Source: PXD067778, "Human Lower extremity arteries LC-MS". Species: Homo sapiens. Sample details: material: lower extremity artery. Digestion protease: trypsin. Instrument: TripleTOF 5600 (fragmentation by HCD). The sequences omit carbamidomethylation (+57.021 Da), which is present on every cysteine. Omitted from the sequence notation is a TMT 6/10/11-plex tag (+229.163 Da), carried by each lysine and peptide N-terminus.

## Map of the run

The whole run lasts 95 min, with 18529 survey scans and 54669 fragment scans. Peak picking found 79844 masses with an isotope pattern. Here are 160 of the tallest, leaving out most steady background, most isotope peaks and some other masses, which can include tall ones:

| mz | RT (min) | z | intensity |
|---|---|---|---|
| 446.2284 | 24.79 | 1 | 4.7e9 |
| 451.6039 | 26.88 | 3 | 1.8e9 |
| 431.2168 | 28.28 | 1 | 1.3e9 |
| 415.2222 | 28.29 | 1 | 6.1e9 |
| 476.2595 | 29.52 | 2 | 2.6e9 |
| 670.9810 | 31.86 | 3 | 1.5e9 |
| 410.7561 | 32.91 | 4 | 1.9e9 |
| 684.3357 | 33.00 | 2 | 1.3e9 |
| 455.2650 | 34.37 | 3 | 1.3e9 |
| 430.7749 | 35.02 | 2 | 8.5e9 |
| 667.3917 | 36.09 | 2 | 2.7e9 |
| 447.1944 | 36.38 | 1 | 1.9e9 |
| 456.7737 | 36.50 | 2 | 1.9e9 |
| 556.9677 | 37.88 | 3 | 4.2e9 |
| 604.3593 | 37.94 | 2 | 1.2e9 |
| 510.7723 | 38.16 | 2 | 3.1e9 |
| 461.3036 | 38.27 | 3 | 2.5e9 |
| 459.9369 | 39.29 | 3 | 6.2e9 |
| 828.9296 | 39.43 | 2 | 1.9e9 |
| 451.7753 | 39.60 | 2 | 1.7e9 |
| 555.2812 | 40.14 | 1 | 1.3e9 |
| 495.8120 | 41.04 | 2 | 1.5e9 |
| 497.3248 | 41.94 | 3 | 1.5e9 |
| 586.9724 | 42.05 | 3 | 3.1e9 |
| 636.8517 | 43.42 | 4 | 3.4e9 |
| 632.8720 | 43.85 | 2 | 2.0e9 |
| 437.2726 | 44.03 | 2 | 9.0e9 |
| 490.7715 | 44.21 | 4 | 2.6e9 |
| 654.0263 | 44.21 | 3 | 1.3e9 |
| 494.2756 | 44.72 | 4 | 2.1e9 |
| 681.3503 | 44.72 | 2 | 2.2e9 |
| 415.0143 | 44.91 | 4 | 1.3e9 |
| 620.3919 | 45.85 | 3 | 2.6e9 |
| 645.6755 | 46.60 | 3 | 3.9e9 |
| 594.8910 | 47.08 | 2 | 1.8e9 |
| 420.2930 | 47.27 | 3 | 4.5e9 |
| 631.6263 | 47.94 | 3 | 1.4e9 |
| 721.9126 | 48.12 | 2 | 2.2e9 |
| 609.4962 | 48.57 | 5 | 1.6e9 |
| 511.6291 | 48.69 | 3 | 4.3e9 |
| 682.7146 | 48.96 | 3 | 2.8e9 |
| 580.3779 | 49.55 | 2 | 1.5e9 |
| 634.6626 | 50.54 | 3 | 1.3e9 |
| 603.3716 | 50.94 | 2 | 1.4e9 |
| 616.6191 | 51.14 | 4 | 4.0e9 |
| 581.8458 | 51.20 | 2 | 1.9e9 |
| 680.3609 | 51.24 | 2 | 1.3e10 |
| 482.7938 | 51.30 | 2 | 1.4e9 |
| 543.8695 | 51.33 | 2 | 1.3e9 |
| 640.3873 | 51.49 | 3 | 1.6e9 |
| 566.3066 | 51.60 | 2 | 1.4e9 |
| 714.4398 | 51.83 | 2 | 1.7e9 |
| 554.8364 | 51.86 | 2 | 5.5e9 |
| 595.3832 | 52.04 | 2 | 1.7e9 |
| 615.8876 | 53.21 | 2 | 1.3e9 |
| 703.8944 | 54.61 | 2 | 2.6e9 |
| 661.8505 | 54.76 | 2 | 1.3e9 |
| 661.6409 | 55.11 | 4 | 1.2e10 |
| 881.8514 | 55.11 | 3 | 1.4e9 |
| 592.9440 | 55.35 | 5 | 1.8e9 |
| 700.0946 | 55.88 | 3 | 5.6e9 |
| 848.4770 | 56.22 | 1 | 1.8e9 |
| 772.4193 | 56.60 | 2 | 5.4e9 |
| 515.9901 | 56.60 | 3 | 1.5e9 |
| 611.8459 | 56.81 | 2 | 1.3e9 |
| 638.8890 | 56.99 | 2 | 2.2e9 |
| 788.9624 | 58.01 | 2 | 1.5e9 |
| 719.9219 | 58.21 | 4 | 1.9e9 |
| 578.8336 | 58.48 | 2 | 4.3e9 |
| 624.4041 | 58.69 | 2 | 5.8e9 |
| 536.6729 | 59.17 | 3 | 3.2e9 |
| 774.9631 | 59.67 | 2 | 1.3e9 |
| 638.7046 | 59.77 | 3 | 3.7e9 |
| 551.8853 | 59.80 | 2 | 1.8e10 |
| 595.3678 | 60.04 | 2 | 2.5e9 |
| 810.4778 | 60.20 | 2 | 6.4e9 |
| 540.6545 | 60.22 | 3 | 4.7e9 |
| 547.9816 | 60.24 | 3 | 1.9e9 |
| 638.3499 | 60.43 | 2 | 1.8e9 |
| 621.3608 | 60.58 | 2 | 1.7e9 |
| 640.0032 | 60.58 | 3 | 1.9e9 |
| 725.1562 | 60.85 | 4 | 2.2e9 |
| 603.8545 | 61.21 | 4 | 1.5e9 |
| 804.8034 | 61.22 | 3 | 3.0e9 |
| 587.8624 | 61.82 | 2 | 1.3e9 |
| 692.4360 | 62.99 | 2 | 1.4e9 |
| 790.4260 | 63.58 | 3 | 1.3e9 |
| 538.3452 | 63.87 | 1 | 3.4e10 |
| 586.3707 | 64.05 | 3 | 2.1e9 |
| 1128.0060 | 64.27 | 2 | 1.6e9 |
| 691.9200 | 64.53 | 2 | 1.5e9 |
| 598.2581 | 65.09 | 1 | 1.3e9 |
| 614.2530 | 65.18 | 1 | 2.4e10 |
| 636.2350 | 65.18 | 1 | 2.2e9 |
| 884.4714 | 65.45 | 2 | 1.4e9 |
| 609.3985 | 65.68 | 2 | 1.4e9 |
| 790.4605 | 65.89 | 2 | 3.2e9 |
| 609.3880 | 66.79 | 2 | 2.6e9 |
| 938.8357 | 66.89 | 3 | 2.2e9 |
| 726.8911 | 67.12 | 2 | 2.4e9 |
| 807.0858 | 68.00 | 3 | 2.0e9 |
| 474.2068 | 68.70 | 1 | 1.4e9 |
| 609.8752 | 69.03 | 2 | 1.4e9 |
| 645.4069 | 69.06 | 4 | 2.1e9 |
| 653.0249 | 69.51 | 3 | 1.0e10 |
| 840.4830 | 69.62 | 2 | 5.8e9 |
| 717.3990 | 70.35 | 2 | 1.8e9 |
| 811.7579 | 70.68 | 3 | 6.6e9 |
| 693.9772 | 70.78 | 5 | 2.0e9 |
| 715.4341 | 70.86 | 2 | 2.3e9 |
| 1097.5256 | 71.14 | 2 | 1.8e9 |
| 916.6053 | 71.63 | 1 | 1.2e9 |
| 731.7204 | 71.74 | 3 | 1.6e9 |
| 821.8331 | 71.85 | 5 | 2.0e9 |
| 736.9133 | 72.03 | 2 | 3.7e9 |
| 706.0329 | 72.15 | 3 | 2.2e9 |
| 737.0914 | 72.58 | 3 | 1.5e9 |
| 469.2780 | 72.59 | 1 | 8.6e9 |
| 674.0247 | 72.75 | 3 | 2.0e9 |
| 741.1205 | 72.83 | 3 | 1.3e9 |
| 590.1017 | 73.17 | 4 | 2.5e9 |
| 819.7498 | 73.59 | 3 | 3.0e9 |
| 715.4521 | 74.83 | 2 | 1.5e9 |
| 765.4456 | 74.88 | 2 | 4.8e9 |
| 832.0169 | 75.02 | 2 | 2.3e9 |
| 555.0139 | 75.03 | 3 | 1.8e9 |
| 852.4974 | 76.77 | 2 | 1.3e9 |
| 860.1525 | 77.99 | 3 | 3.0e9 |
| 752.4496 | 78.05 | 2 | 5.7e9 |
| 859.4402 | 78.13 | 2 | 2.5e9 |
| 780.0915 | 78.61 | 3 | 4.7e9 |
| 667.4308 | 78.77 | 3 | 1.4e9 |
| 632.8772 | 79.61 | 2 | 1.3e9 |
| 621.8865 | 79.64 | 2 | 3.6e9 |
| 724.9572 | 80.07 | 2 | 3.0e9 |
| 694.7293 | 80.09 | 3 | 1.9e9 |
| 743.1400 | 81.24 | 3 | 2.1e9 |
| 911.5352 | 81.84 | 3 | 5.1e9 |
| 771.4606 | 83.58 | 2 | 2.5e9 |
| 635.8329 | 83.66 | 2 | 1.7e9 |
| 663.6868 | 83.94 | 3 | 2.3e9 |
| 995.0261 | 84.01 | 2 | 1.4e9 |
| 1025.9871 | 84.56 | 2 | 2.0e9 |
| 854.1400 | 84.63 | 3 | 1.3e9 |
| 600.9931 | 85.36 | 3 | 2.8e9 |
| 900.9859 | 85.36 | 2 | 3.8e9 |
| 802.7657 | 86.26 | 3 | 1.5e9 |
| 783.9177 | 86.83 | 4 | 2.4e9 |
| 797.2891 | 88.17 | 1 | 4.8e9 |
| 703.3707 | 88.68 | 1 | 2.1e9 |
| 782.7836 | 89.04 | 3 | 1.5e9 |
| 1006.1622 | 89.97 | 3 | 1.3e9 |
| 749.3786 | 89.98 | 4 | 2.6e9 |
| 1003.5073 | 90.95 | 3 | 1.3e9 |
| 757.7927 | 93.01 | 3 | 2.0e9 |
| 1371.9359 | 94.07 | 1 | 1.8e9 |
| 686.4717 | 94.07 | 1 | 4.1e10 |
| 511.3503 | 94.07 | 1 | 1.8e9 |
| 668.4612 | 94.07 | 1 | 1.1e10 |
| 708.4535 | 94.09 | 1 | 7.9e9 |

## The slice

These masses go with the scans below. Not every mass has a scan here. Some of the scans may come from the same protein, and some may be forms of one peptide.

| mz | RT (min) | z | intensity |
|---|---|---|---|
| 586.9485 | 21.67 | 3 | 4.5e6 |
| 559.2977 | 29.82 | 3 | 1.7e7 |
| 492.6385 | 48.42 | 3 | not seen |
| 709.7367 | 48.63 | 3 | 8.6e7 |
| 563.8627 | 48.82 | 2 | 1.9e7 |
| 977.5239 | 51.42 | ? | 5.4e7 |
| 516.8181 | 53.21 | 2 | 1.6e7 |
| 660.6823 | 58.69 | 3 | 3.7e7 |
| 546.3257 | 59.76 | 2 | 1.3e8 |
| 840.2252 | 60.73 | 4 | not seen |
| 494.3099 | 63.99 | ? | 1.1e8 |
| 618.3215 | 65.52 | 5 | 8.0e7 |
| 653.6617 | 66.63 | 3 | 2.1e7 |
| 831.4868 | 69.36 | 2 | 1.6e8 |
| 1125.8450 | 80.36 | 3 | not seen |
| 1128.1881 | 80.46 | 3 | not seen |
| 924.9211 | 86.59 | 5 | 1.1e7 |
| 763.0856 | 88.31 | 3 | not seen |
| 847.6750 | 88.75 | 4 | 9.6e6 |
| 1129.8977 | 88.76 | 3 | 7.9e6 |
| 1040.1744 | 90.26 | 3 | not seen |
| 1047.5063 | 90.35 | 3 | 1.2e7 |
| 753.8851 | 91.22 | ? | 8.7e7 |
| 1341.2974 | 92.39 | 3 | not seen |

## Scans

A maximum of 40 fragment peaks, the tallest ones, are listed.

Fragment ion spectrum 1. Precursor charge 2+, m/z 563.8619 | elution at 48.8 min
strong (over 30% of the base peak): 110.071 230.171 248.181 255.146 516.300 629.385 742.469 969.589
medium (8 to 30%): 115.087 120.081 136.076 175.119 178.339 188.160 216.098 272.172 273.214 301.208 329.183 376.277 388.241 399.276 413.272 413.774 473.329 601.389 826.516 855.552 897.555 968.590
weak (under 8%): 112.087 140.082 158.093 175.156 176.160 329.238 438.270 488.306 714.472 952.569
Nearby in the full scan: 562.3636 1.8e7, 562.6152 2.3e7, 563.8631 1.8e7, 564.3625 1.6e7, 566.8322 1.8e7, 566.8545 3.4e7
Top hit: ASQIIIPR, 0.99
Source protein: Integrin alpha-1 (ITGA1, P56199)
Ions assigned: 175.119 = y1 +R; 272.172 = y2 +P; 826.516 = y7; 301.208 = b1 +A; 388.241 = b2 +S; 516.300 = b3 +Q; 629.385 = b4 +I; 742.469 = b5 +I; 855.552 = b6 +I; 158.093 = y1-NH3; 255.146 = y2-NH3; 273.214 = a1; 488.306 = a3; 601.389 = a4; 714.472 = a5; 216.098 = SQ internal; 329.183 = SQI internal; 112.087 = imm. R-NH3; 230.171 = whole tag

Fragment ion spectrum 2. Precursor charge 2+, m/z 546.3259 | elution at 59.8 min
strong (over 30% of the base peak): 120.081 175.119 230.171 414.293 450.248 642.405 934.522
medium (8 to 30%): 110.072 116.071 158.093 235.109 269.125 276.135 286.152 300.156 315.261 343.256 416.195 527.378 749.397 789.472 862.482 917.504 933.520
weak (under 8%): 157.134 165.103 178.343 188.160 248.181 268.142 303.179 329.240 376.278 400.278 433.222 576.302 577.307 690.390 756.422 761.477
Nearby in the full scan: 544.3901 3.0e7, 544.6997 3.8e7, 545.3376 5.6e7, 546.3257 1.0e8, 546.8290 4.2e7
Top hit: IALDFQR, 0.99
Source protein: Galectin-3 (LGALS3, P17931)
Ions assigned: 175.119 = y1 +R; 303.179 = y2 +Q; 450.248 = y3 +F; 749.397 = y6 +ALD; 343.256 = b1 +I; 414.293 = b2 +A; 527.378 = b3 +L; 642.405 = b4 +D; 789.472 = b5 +F; 158.093 = y1-NH3; 286.152 = y2-NH3; 433.222 = y3-NH3; 315.261 = a1; 761.477 = a5; 276.135 = FQ internal; 300.156 = ALD internal; 120.081 = imm. F; 230.171 = whole tag

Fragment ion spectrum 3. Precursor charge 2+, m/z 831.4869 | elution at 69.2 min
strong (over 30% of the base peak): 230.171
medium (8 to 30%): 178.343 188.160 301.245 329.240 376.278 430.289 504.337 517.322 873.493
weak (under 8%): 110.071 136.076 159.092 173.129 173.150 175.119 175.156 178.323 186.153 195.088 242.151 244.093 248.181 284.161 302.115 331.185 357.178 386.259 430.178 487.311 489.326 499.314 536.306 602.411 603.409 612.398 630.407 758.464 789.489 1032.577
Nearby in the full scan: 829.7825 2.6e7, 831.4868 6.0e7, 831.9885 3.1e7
Top hit: VTSIQDWVQK, 0.99
Source protein: Haptoglobin (HP, P00738)
Ions assigned: 376.278 = y1 +K; 504.337 = y2 +Q; 603.409 = y3 +V; 789.489 = y4 +W; 1032.577 = y6 +QD; 329.240 = b1 +V; 430.289 = b2 +T; 517.322 = b3 +S; 630.407 = b4 +I; 758.464 = b5 +Q; 873.493 = b6 +D; 487.311 = y2-NH3; 499.314 = b3-H2O; 612.398 = b4-H2O; 301.245 = a1; 489.326 = a3; 602.411 = a4; 242.151 = IQ internal; 244.093 = QD internal; 302.115 = DW internal; 357.178 = IQD internal; 430.178 = QDW internal; 159.092 = imm. W; 230.171 = whole tag

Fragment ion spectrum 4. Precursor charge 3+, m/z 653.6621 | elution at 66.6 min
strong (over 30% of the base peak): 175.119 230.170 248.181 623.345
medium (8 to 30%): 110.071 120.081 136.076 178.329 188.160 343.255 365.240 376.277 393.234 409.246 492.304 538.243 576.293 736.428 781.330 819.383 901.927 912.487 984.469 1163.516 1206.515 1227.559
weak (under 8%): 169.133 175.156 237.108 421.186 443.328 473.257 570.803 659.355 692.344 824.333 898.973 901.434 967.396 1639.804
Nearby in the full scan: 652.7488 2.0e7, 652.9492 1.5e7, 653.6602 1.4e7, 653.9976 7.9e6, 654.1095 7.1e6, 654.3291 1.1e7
Top hit: YVMLPVADQDQCIR plus a sodium ion in place of a proton (+21.982 Da), site not determined, 0.90
Source protein: Haptoglobin (HP, P00738)
Ions assigned: 175.119 = y1 +R; 576.293 = y4 +QCI; 819.383 = y6 +QD; 393.234 = b1 +Y; 492.304 = b2 +V; 623.345 = b3 +M; 736.428 = b4 +L; 1206.515 = y10-NH3; 365.240 = a1; 136.076 = imm. Y; 230.170 = whole tag

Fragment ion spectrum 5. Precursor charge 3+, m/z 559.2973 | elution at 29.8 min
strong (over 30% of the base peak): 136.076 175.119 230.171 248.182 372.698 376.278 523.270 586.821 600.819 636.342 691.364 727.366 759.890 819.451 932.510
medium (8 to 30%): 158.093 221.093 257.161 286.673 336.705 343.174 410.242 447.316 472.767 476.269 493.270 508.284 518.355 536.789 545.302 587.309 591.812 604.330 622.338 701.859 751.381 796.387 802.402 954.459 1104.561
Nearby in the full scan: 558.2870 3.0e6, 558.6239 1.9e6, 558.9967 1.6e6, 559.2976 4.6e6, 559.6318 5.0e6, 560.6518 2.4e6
Top hit: GERGDLQSQAMVR, 0.99
Source protein: Collagen alpha-1(XIV) chain (COL14A1, Q05707)
Ions assigned: 175.119 = y1 +R; 476.269 = y4 +AMV; 604.330 = y5 +Q; 691.364 = y6 +S; 932.510 = y8 +LQ; 1104.561 = y10 +GD; 286.673 = b3++ +GER; 372.698 = b5++ +GD; 493.270 = b7++ +LQ; 536.789 = b8++ +S; 600.819 = b9++ +Q; 636.342 = b10++ +A; 701.859 = b11++ +M; 158.093 = y1-NH3; 257.161 = y2-NH3; 587.309 = y5-NH3; 802.402 = y7-NH3; 727.366 = b5-NH3; 591.812 = b9-H2O++; 343.174 = ERG internal; 230.171 = whole tag

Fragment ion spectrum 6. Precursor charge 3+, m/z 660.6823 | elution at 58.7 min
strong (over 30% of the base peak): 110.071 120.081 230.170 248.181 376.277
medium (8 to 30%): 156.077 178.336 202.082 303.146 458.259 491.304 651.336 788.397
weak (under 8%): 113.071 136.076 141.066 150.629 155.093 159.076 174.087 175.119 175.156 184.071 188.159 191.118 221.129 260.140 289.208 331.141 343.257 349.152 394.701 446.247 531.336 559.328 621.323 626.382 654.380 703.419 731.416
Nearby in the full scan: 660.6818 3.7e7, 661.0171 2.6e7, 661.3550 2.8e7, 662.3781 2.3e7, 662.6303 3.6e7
Top hit: GTFSQLSELHCDK, 0.90
Source protein: Hemoglobin subunit delta (HBD, P02042) (or a close relative)
Ions assigned: 376.277 = y1 +K; 491.304 = y2 +D; 651.336 = y3 +C; 788.397 = y4 +H; 394.701 = y4++; 110.071 = imm. H; 120.081 = imm. F; 230.170 = whole tag

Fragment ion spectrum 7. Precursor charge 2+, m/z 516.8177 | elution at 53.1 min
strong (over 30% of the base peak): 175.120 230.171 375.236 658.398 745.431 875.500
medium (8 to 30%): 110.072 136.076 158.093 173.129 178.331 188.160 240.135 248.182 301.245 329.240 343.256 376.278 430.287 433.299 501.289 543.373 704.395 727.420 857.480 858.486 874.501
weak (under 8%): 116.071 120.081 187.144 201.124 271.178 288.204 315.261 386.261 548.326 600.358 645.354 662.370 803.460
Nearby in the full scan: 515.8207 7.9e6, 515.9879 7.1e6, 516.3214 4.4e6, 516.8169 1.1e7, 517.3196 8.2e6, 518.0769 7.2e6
Top hit: VTLDSLR, 0.99
Source protein: Integrin alpha-1 (ITGA1, P56199)
Ions assigned: 175.120 = y1 +R; 288.204 = y2 +L; 375.236 = y3 +S; 704.395 = y6 +TLD; 329.240 = b1 +V; 430.287 = b2 +T; 543.373 = b3 +L; 658.398 = b4 +D; 745.431 = b5 +S; 158.093 = y1-NH3; 271.178 = y2-NH3; 727.420 = b5-H2O; 301.245 = a1; 173.129 = SL-CO internal; 201.124 = SL internal; 230.171 = whole tag

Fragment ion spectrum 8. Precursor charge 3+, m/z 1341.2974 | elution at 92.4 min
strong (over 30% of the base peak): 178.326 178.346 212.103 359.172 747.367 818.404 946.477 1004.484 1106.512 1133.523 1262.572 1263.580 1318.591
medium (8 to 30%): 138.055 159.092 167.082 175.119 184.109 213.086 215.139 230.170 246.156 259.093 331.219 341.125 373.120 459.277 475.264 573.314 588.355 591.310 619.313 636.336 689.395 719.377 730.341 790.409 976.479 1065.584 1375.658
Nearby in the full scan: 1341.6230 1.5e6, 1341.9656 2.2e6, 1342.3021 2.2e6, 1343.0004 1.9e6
Top hit: TQCQAWEELEDQLPNFLEELPDCPCTLTQAR picked at isotope +1, 0.95
Source protein: Sushi domain-containing protein 2 (SUSD2, Q9UGT4)
Ions assigned: 175.119 = y1 +R; 246.156 = y2 +A; 475.264 = y4 +TQ; 689.395 = y6 +TL; 946.477 = y8 +PC; 1106.512 = y9 +C; 1318.591 = y11 +PD; 331.219 = b1 +T; 459.277 = b2 +Q; 619.313 = b3 +C; 747.367 = b4 +Q; 818.404 = b5 +A; 1004.484 = b6 +W; 1133.523 = b7 +E; 1262.572 = b8 +E; 1375.658 = b9 +L; 730.341 = b4-NH3; 591.310 = a3; 719.377 = a4; 790.409 = a5; 184.109 = PN-CO internal; 212.103 = PN internal; 213.086 = PD internal; 215.139 = TL internal; 259.093 = EE internal; 359.172 = PNF internal; 373.120 = PDC internal; 159.092 = imm. W; 230.170 = whole tag; 1263.580 = b8 13C

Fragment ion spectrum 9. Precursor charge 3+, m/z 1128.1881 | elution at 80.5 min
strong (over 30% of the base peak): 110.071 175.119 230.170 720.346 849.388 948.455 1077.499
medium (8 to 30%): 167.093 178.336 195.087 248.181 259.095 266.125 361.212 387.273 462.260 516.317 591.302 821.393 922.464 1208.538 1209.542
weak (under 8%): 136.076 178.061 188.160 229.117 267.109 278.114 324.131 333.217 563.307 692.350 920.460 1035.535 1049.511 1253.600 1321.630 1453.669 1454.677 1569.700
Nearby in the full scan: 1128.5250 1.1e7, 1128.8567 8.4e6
Top hit: MTEEEVEMLVAGHEDSNGCINYEELVR, 0.99
Source protein: a variant or close relative of Myosin light polypeptide 6 (MYL6, P60660)
Ions assigned: 175.119 = y1 +R; 387.273 = y3 +LV; 516.317 = y4 +E; 922.464 = y7 +NYE; 1453.669 = y12; 361.212 = b1 +M; 462.260 = b2 +T; 591.302 = b3 +E; 720.346 = b4 +E; 849.388 = b5 +E; 948.455 = b6 +V; 1077.499 = b7 +E; 1208.538 = b8 +M; 1321.630 = b9 +L; 1209.542 = y21-NH3++; 333.217 = a1; 563.307 = a3; 692.350 = a4; 821.393 = a5; 920.460 = a6; 1049.511 = a7; 167.093 = GH-CO internal; 195.087 = GH internal; 229.117 = EV internal; 259.095 = EE internal; 266.125 = AGH internal; 267.109 = HE internal; 278.114 = NY internal; 324.131 = GHE internal; 110.071 = imm. H; 136.076 = imm. Y; 230.170 = whole tag; 1454.677 = y12 13C

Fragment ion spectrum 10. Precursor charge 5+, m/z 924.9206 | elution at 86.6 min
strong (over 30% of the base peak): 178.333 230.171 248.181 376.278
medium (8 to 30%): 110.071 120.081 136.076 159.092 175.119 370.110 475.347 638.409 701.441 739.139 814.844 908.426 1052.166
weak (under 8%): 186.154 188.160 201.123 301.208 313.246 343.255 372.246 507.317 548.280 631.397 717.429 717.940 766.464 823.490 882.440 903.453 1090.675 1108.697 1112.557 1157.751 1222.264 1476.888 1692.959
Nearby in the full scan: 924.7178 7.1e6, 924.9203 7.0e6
Top hit: LNKPFLFDTKPLIVQYEVNFQNGIECGGAYVK picked at isotope +2, 0.60 or LN[Deamidated]KPFLFDTKPLIVQYEVNFQNGIECGGAYVK picked at isotope +1, 0.10 or LNKPFLFDTKPLIVQYEVNFQN[Deamidated]GIECGGAYVK picked at isotope +1, 0.10 or another sequence or form, 0.20
Source protein: Calnexin (CANX, P27824)
Ions assigned, assuming the first: 376.278 = y1 +K; 475.347 = y2 +V; 638.409 = y3 +Y; 766.464 = y5 +GA; 823.490 = y6 +G; 1112.557 = y8 +EC; 343.255 = b1 +L; 717.429 = b8++; 631.397 = b10+++ +TK; 701.441 = b12+++ +PL; 739.139 = b13+++ +I; 814.844 = b15+++ +VQ; 548.280 = y8-NH3++; 120.081 = imm. F; 136.076 = imm. Y; 230.171 = whole tag

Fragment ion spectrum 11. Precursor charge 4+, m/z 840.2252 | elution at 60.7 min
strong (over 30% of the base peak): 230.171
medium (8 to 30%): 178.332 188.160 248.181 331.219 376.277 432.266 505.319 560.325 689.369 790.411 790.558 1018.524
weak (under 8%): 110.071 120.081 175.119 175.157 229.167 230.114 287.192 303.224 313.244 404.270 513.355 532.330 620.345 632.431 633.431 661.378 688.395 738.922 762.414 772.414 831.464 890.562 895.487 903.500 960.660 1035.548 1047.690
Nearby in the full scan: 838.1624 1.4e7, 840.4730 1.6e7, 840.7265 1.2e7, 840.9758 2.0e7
Top hit: TTQETIDKTANQASDTFSGIGKK, 0.99
Source protein: Adipogenesis regulatory factor (ADIRF, Q15847)
Ions assigned: 376.277 = y1 +K; 790.558 = y3 +GK; 960.660 = y5 +GI; 1047.690 = y6 +S; 331.219 = b1 +T; 432.266 = b2 +T; 560.325 = b3 +Q; 689.369 = b4 +E; 790.411 = b5 +T; 903.500 = b6 +I; 1018.524 = b7 +D; 688.395 = b8++ +K; 738.922 = b9++ +T; 831.464 = b11++ +AN; 895.487 = b12++ +Q; 772.414 = b5-H2O; 303.224 = a1; 404.270 = a2; 532.330 = a3; 661.378 = a4; 230.114 = TQ internal; 120.081 = imm. F; 230.171 = whole tag

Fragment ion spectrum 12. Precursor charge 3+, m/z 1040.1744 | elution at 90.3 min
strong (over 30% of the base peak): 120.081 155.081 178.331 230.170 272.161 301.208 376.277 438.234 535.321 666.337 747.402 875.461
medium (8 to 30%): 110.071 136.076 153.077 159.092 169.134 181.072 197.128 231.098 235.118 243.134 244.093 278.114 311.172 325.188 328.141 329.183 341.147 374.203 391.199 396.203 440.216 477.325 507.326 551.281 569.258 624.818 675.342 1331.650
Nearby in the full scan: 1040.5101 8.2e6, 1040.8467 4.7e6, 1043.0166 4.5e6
Top hit: APHPDQPEFTPVQDELEAMELWGPGV, 0.90
Source protein: Collagen alpha-1(XIV) chain (COL14A1, Q05707)
Ions assigned: 272.161 = y3 +PGV; 329.183 = y4 +G; 301.208 = b1 +A; 535.321 = b3 +PH; 747.402 = b5 +PD; 374.203 = b5++; 875.461 = b6 +Q; 438.234 = b6++; 551.281 = b8++ +PE; 624.818 = b9++ +F; 675.342 = b10++ +T; 311.172 = y4-H2O; 1331.650 = b10-H2O; 666.337 = b10-H2O++; 507.326 = a3; 155.081 = GP internal; 169.134 = PV-CO internal; 197.128 = PV internal; 235.118 = PH internal; 243.134 = EL internal; 244.093 = DQ internal; 325.188 = PVQ internal; 341.147 = PDQ internal; 440.216 = PVQD internal; 569.258 = PVQDE internal; 110.071 = imm. H; 120.081 = imm. F; 159.092 = imm. W; 230.170 = whole tag

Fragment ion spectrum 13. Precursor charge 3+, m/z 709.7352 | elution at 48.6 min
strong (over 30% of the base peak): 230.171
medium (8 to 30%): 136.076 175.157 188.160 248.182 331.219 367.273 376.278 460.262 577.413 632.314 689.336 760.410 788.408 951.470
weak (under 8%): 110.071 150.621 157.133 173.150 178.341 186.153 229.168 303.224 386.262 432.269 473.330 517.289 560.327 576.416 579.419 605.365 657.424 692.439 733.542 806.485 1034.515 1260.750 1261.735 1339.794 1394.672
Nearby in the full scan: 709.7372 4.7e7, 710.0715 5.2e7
Top hit: TEGDGVYTLNDKK, 0.99
Source protein: Haptoglobin (HP, P00738) (or a close relative)
Ions assigned: 376.278 = y1 +K; 733.542 = y2 +K; 367.273 = y2++; 1339.794 = y7; 331.219 = b1 +T; 460.262 = b2 +E; 517.289 = b3 +G; 632.314 = b4 +D; 689.336 = b5 +G; 788.408 = b6 +V; 951.470 = b7 +Y; 1394.672 = b11; 1034.515 = b8-H2O; 303.224 = a1; 432.269 = a2; 760.410 = a6; 136.076 = imm. Y; 230.171 = whole tag

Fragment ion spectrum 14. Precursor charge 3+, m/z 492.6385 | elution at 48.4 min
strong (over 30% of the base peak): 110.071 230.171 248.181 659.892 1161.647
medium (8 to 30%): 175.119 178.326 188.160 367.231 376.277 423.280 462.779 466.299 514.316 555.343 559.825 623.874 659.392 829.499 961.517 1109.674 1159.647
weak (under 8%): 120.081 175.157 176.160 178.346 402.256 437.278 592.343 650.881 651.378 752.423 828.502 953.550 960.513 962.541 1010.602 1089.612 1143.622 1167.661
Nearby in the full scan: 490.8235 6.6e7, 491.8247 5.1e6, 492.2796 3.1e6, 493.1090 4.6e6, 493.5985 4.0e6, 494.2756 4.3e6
Top hit: no confident match

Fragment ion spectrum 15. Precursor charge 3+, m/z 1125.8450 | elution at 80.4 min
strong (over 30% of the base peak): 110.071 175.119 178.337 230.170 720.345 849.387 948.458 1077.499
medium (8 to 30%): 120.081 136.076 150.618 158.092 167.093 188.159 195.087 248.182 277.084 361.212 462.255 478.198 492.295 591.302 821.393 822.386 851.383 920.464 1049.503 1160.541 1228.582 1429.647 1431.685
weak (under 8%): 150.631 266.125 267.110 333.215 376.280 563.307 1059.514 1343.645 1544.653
Top hit: MTEEEVEM[Oxidation]LVAGHEDSNGCINYEAFVR picked at isotope +1, 0.75 or MTEEEVEM[Oxidation]LVAGHEDSN[Deamidated]GCINYEAFVR, 0.15
Source protein: Myosin light polypeptide 6 (MYL6, P60660)
Ions assigned, assuming the first: 175.119 = y1 +R; 492.295 = y4 +AFV; 1228.582 = y10; 1429.647 = y12 +SN; 361.212 = b1 +M; 462.255 = b2 +T; 591.302 = b3 +E; 720.345 = b4 +E; 849.387 = b5 +E; 948.458 = b6 +V; 1077.499 = b7 +E; 158.092 = y1-NH3; 1160.541 = b8-CH4SO; 333.215 = a1; 563.307 = a3; 821.393 = a5; 920.464 = a6; 1049.503 = a7; 167.093 = GH-CO internal; 195.087 = GH internal; 266.125 = AGH internal; 267.110 = HE internal; 277.084 = EM[Oxidation] internal; 478.198 = NYEA internal; 110.071 = imm. H; 120.081 = imm. F; 136.076 = imm. Y; 230.170 = whole tag

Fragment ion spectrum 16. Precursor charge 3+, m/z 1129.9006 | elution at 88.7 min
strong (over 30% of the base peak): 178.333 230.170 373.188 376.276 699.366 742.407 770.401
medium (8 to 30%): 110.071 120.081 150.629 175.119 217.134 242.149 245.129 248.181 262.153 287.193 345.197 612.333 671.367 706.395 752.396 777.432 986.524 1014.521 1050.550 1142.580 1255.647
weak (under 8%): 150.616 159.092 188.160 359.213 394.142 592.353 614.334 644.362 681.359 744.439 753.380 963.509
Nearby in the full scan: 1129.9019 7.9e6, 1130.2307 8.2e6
Top hit: GPGGNSAPFQLQMFDIVCSTSWANTDK picked at isotope +1, 0.90
Source protein: Collagen alpha-1(XIV) chain (COL14A1, Q05707)
Ions assigned: 376.276 = y1 +K; 592.353 = y3 +TD; 706.395 = y4 +N; 777.432 = y5 +A; 963.509 = y6 +W; 1050.550 = y7 +S; 287.193 = b1 +G; 612.333 = b5; 699.366 = b6 +S; 770.401 = b7 +A; 1014.521 = b9 +PF; 1142.580 = b10 +Q; 681.359 = b6-H2O; 752.396 = b7-H2O; 753.380 = b7-NH3; 671.367 = a6; 742.407 = a7; 986.524 = a9; 217.134 = PF-CO internal; 242.149 = QL internal; 245.129 = PF internal; 373.188 = PFQ internal; 394.142 = MFD internal; 614.334 = PFQLQ internal; 120.081 = imm. F; 159.092 = imm. W; 230.170 = whole tag

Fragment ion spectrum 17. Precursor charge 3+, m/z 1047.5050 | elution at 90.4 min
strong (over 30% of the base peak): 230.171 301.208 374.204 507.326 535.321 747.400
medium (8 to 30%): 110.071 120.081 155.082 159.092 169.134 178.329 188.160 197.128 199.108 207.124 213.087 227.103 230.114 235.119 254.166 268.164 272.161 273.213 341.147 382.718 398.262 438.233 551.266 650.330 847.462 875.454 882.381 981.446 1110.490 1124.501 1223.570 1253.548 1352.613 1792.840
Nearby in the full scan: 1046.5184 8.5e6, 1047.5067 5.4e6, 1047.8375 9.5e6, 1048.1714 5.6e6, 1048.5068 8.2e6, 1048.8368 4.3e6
Top hit: APHPDQPEFTPVQDELEAMELWGPGV with a sodium ion in place of a proton (+21.982 Da) (unlocalised), 0.40 or another sequence or form, 0.60
Source protein: Collagen alpha-1(XIV) chain (COL14A1, Q05707), if the peptide is right
Ions assigned: 272.161 = y3 +PGV; 981.446 = y9; 1110.490 = y10 +E; 1223.570 = y11 +L; 1352.613 = y12 +E; 301.208 = b1 +A; 398.262 = b2 +P; 535.321 = b3 +H; 268.164 = b3++; 747.400 = b5 +PD; 374.204 = b5++; 875.454 = b6 +Q; 438.233 = b6++; 273.213 = a1; 507.326 = a3; 847.462 = a6; 155.082 = GP internal; 169.134 = PV-CO internal; 197.128 = PV internal; 199.108 = TP internal; 207.124 = PH-CO internal; 213.087 = PD internal; 227.103 = PE internal; 235.119 = PH internal; 341.147 = PDQ internal; 110.071 = imm. H; 120.081 = imm. F; 159.092 = imm. W; 230.171 = whole tag

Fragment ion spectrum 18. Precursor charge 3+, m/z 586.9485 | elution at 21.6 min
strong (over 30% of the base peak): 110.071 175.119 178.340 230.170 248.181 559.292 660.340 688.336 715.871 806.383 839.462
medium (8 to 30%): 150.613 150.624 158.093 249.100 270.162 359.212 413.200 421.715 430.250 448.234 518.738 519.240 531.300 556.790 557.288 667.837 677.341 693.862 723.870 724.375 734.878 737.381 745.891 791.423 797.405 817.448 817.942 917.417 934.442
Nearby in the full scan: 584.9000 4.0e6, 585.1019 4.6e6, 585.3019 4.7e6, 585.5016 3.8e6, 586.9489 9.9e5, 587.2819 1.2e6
Top hit: EAEEHQETQCLR, 0.99
Source protein: Retinoic acid receptor responder protein 2 (RARRES2, Q99969)
Ions assigned: 175.119 = y1 +R; 448.234 = y3 +CL; 677.341 = y5 +TQ; 806.383 = y6 +E; 934.442 = y7 +Q; 359.212 = b1 +E; 430.250 = b2 +A; 559.292 = b3 +E; 688.336 = b4 +E; 413.200 = b5++ +H; 158.093 = y1-NH3; 917.417 = y7-NH3; 531.300 = a3; 660.340 = a4; 110.071 = imm. H; 230.170 = whole tag

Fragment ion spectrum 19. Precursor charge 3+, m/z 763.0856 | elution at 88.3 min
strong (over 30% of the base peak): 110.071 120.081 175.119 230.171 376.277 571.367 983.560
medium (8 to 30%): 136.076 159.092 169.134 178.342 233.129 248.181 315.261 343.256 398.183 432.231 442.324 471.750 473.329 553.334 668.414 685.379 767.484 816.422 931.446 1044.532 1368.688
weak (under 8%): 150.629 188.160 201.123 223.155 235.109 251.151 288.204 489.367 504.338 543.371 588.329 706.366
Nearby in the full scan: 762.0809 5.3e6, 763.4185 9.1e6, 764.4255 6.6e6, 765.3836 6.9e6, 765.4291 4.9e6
Top hit: LVEPVTDFLLDMPYHIR, 0.99
Source protein: Platelet-derived growth factor receptor beta (PDGFRB, P09619)
Ions assigned: 175.119 = y1 +R; 288.204 = y2 +I; 588.329 = y4 +YH; 685.379 = y5 +P; 816.422 = y6 +M; 931.446 = y7 +D; 1044.532 = y8 +L; 343.256 = b1 +L; 442.324 = b2 +V; 571.367 = b3 +E; 668.414 = b4 +P; 767.484 = b5 +V; 983.560 = b7 +TD; 315.261 = a1; 543.371 = a3; 201.123 = VT internal; 223.155 = HI-CO internal; 251.151 = HI internal; 398.183 = PYH internal; 110.071 = imm. H; 120.081 = imm. F; 136.076 = imm. Y; 230.171 = whole tag

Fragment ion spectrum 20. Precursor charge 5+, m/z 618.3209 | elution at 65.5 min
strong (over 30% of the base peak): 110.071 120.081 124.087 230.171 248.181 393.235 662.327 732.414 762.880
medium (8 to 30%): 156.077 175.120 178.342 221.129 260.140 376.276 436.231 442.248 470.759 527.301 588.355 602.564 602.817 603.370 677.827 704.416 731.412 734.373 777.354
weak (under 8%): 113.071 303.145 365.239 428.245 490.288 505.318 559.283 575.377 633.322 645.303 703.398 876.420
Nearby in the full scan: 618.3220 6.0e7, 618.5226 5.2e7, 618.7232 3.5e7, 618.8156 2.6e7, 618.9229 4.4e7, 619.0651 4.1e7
Top hit: GTFSQLSELHCDKLHVDPENFR, 0.60 or another sequence or form, 0.40
Source protein: Hemoglobin subunit delta (HBD, P02042) (or a close relative), if the peptide is right
Ions assigned: 175.120 = y1 +R; 436.231 = y3 +NF; 662.327 = y5 +PE; 777.354 = y6 +D; 876.420 = y7 +V; 645.303 = y5-NH3; 633.322 = CDK internal; 110.071 = imm. H; 120.081 = imm. F; 230.171 = whole tag

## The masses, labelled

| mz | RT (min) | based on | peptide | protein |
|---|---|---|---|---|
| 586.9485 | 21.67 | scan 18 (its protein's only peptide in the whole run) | EAEEHQETQCLR | RARRES2 (rests on one peptide) |
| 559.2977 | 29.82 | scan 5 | GERGDLQSQAMVR | COL14A1 |
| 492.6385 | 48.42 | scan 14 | no label | - |
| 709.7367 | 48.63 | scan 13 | TEGDGVYTLNDKK | HP (or a close relative) |
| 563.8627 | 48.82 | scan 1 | ASQIIIPR | ITGA1 |
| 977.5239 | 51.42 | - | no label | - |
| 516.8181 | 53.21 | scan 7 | VTLDSLR | ITGA1 |
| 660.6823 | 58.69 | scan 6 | GTFSQLSELHCDK | HBD (or a close relative) |
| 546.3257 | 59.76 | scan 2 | IALDFQR | LGALS3 |
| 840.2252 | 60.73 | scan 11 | TTQETIDKTANQASDTFSGIGKK | ADIRF |
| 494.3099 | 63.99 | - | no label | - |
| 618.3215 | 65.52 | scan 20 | GTFSQLSELHCDKLHVDPENFR (uncertain) | HBD (or a close relative), if the peptide is right |
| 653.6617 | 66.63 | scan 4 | YVMLPVADQDQCIR + a sodium ion in place of a proton (+21.982 Da) (site open) | HP |
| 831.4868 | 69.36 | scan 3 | VTSIQDWVQK | HP |
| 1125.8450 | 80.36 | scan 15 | MTEEEVEM[Oxidation]LVAGHEDSNGCINYEAFVR picked at isotope +1 (uncertain) | MYL6 |
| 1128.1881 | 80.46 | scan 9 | MTEEEVEMLVAGHEDSNGCINYEELVR | a variant or close relative of MYL6 |
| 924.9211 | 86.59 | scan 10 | LNKPFLFDTKPLIVQYEVNFQNGIECGGAYVK picked at isotope +2 (uncertain) | CANX |
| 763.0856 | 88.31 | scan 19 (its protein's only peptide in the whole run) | LVEPVTDFLLDMPYHIR | PDGFRB (rests on one peptide) |
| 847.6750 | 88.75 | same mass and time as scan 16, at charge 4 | GPGGNSAPFQLQMFDIVCSTSWANTDK picked at isotope +1 | COL14A1 |
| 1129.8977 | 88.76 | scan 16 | GPGGNSAPFQLQMFDIVCSTSWANTDK picked at isotope +1 | COL14A1 |
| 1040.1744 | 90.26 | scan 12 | APHPDQPEFTPVQDELEAMELWGPGV | COL14A1 |
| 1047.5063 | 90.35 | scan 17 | APHPDQPEFTPVQDELEAMELWGPGV with a sodium ion in place of a proton (+21.982 Da) (unlocalised) (only a guess) | COL14A1, if the peptide is right |
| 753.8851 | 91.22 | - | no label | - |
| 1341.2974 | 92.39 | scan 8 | TQCQAWEELEDQLPNFLEELPDCPCTLTQAR picked at isotope +1 | SUSD2 |

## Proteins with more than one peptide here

- Scans 1 and 7: 2 peptides of Integrin alpha-1 (ITGA1, P56199). These scans cover residues 410-417 and 724-730 of its 1179 residues.
- Scans 3, 4 and 13: 3 peptides of Haptoglobin (HP, P00738). These scans cover residues 60-72, 298-311 and 392-401 of its 406 residues. 1 of the peptides could also come from a close relative.
- Scans 5, 12 and 16: 3 peptides of Collagen alpha-1(XIV) chain (COL14A1, Q05707). These scans cover residues 1405-1431, 1605-1617 and 1771-1796 of its 1796 residues. Scan 17 may belong here too.
- Scans 9 and 15: 2 peptides of Myosin light polypeptide 6 (MYL6, P60660) or of its close relatives.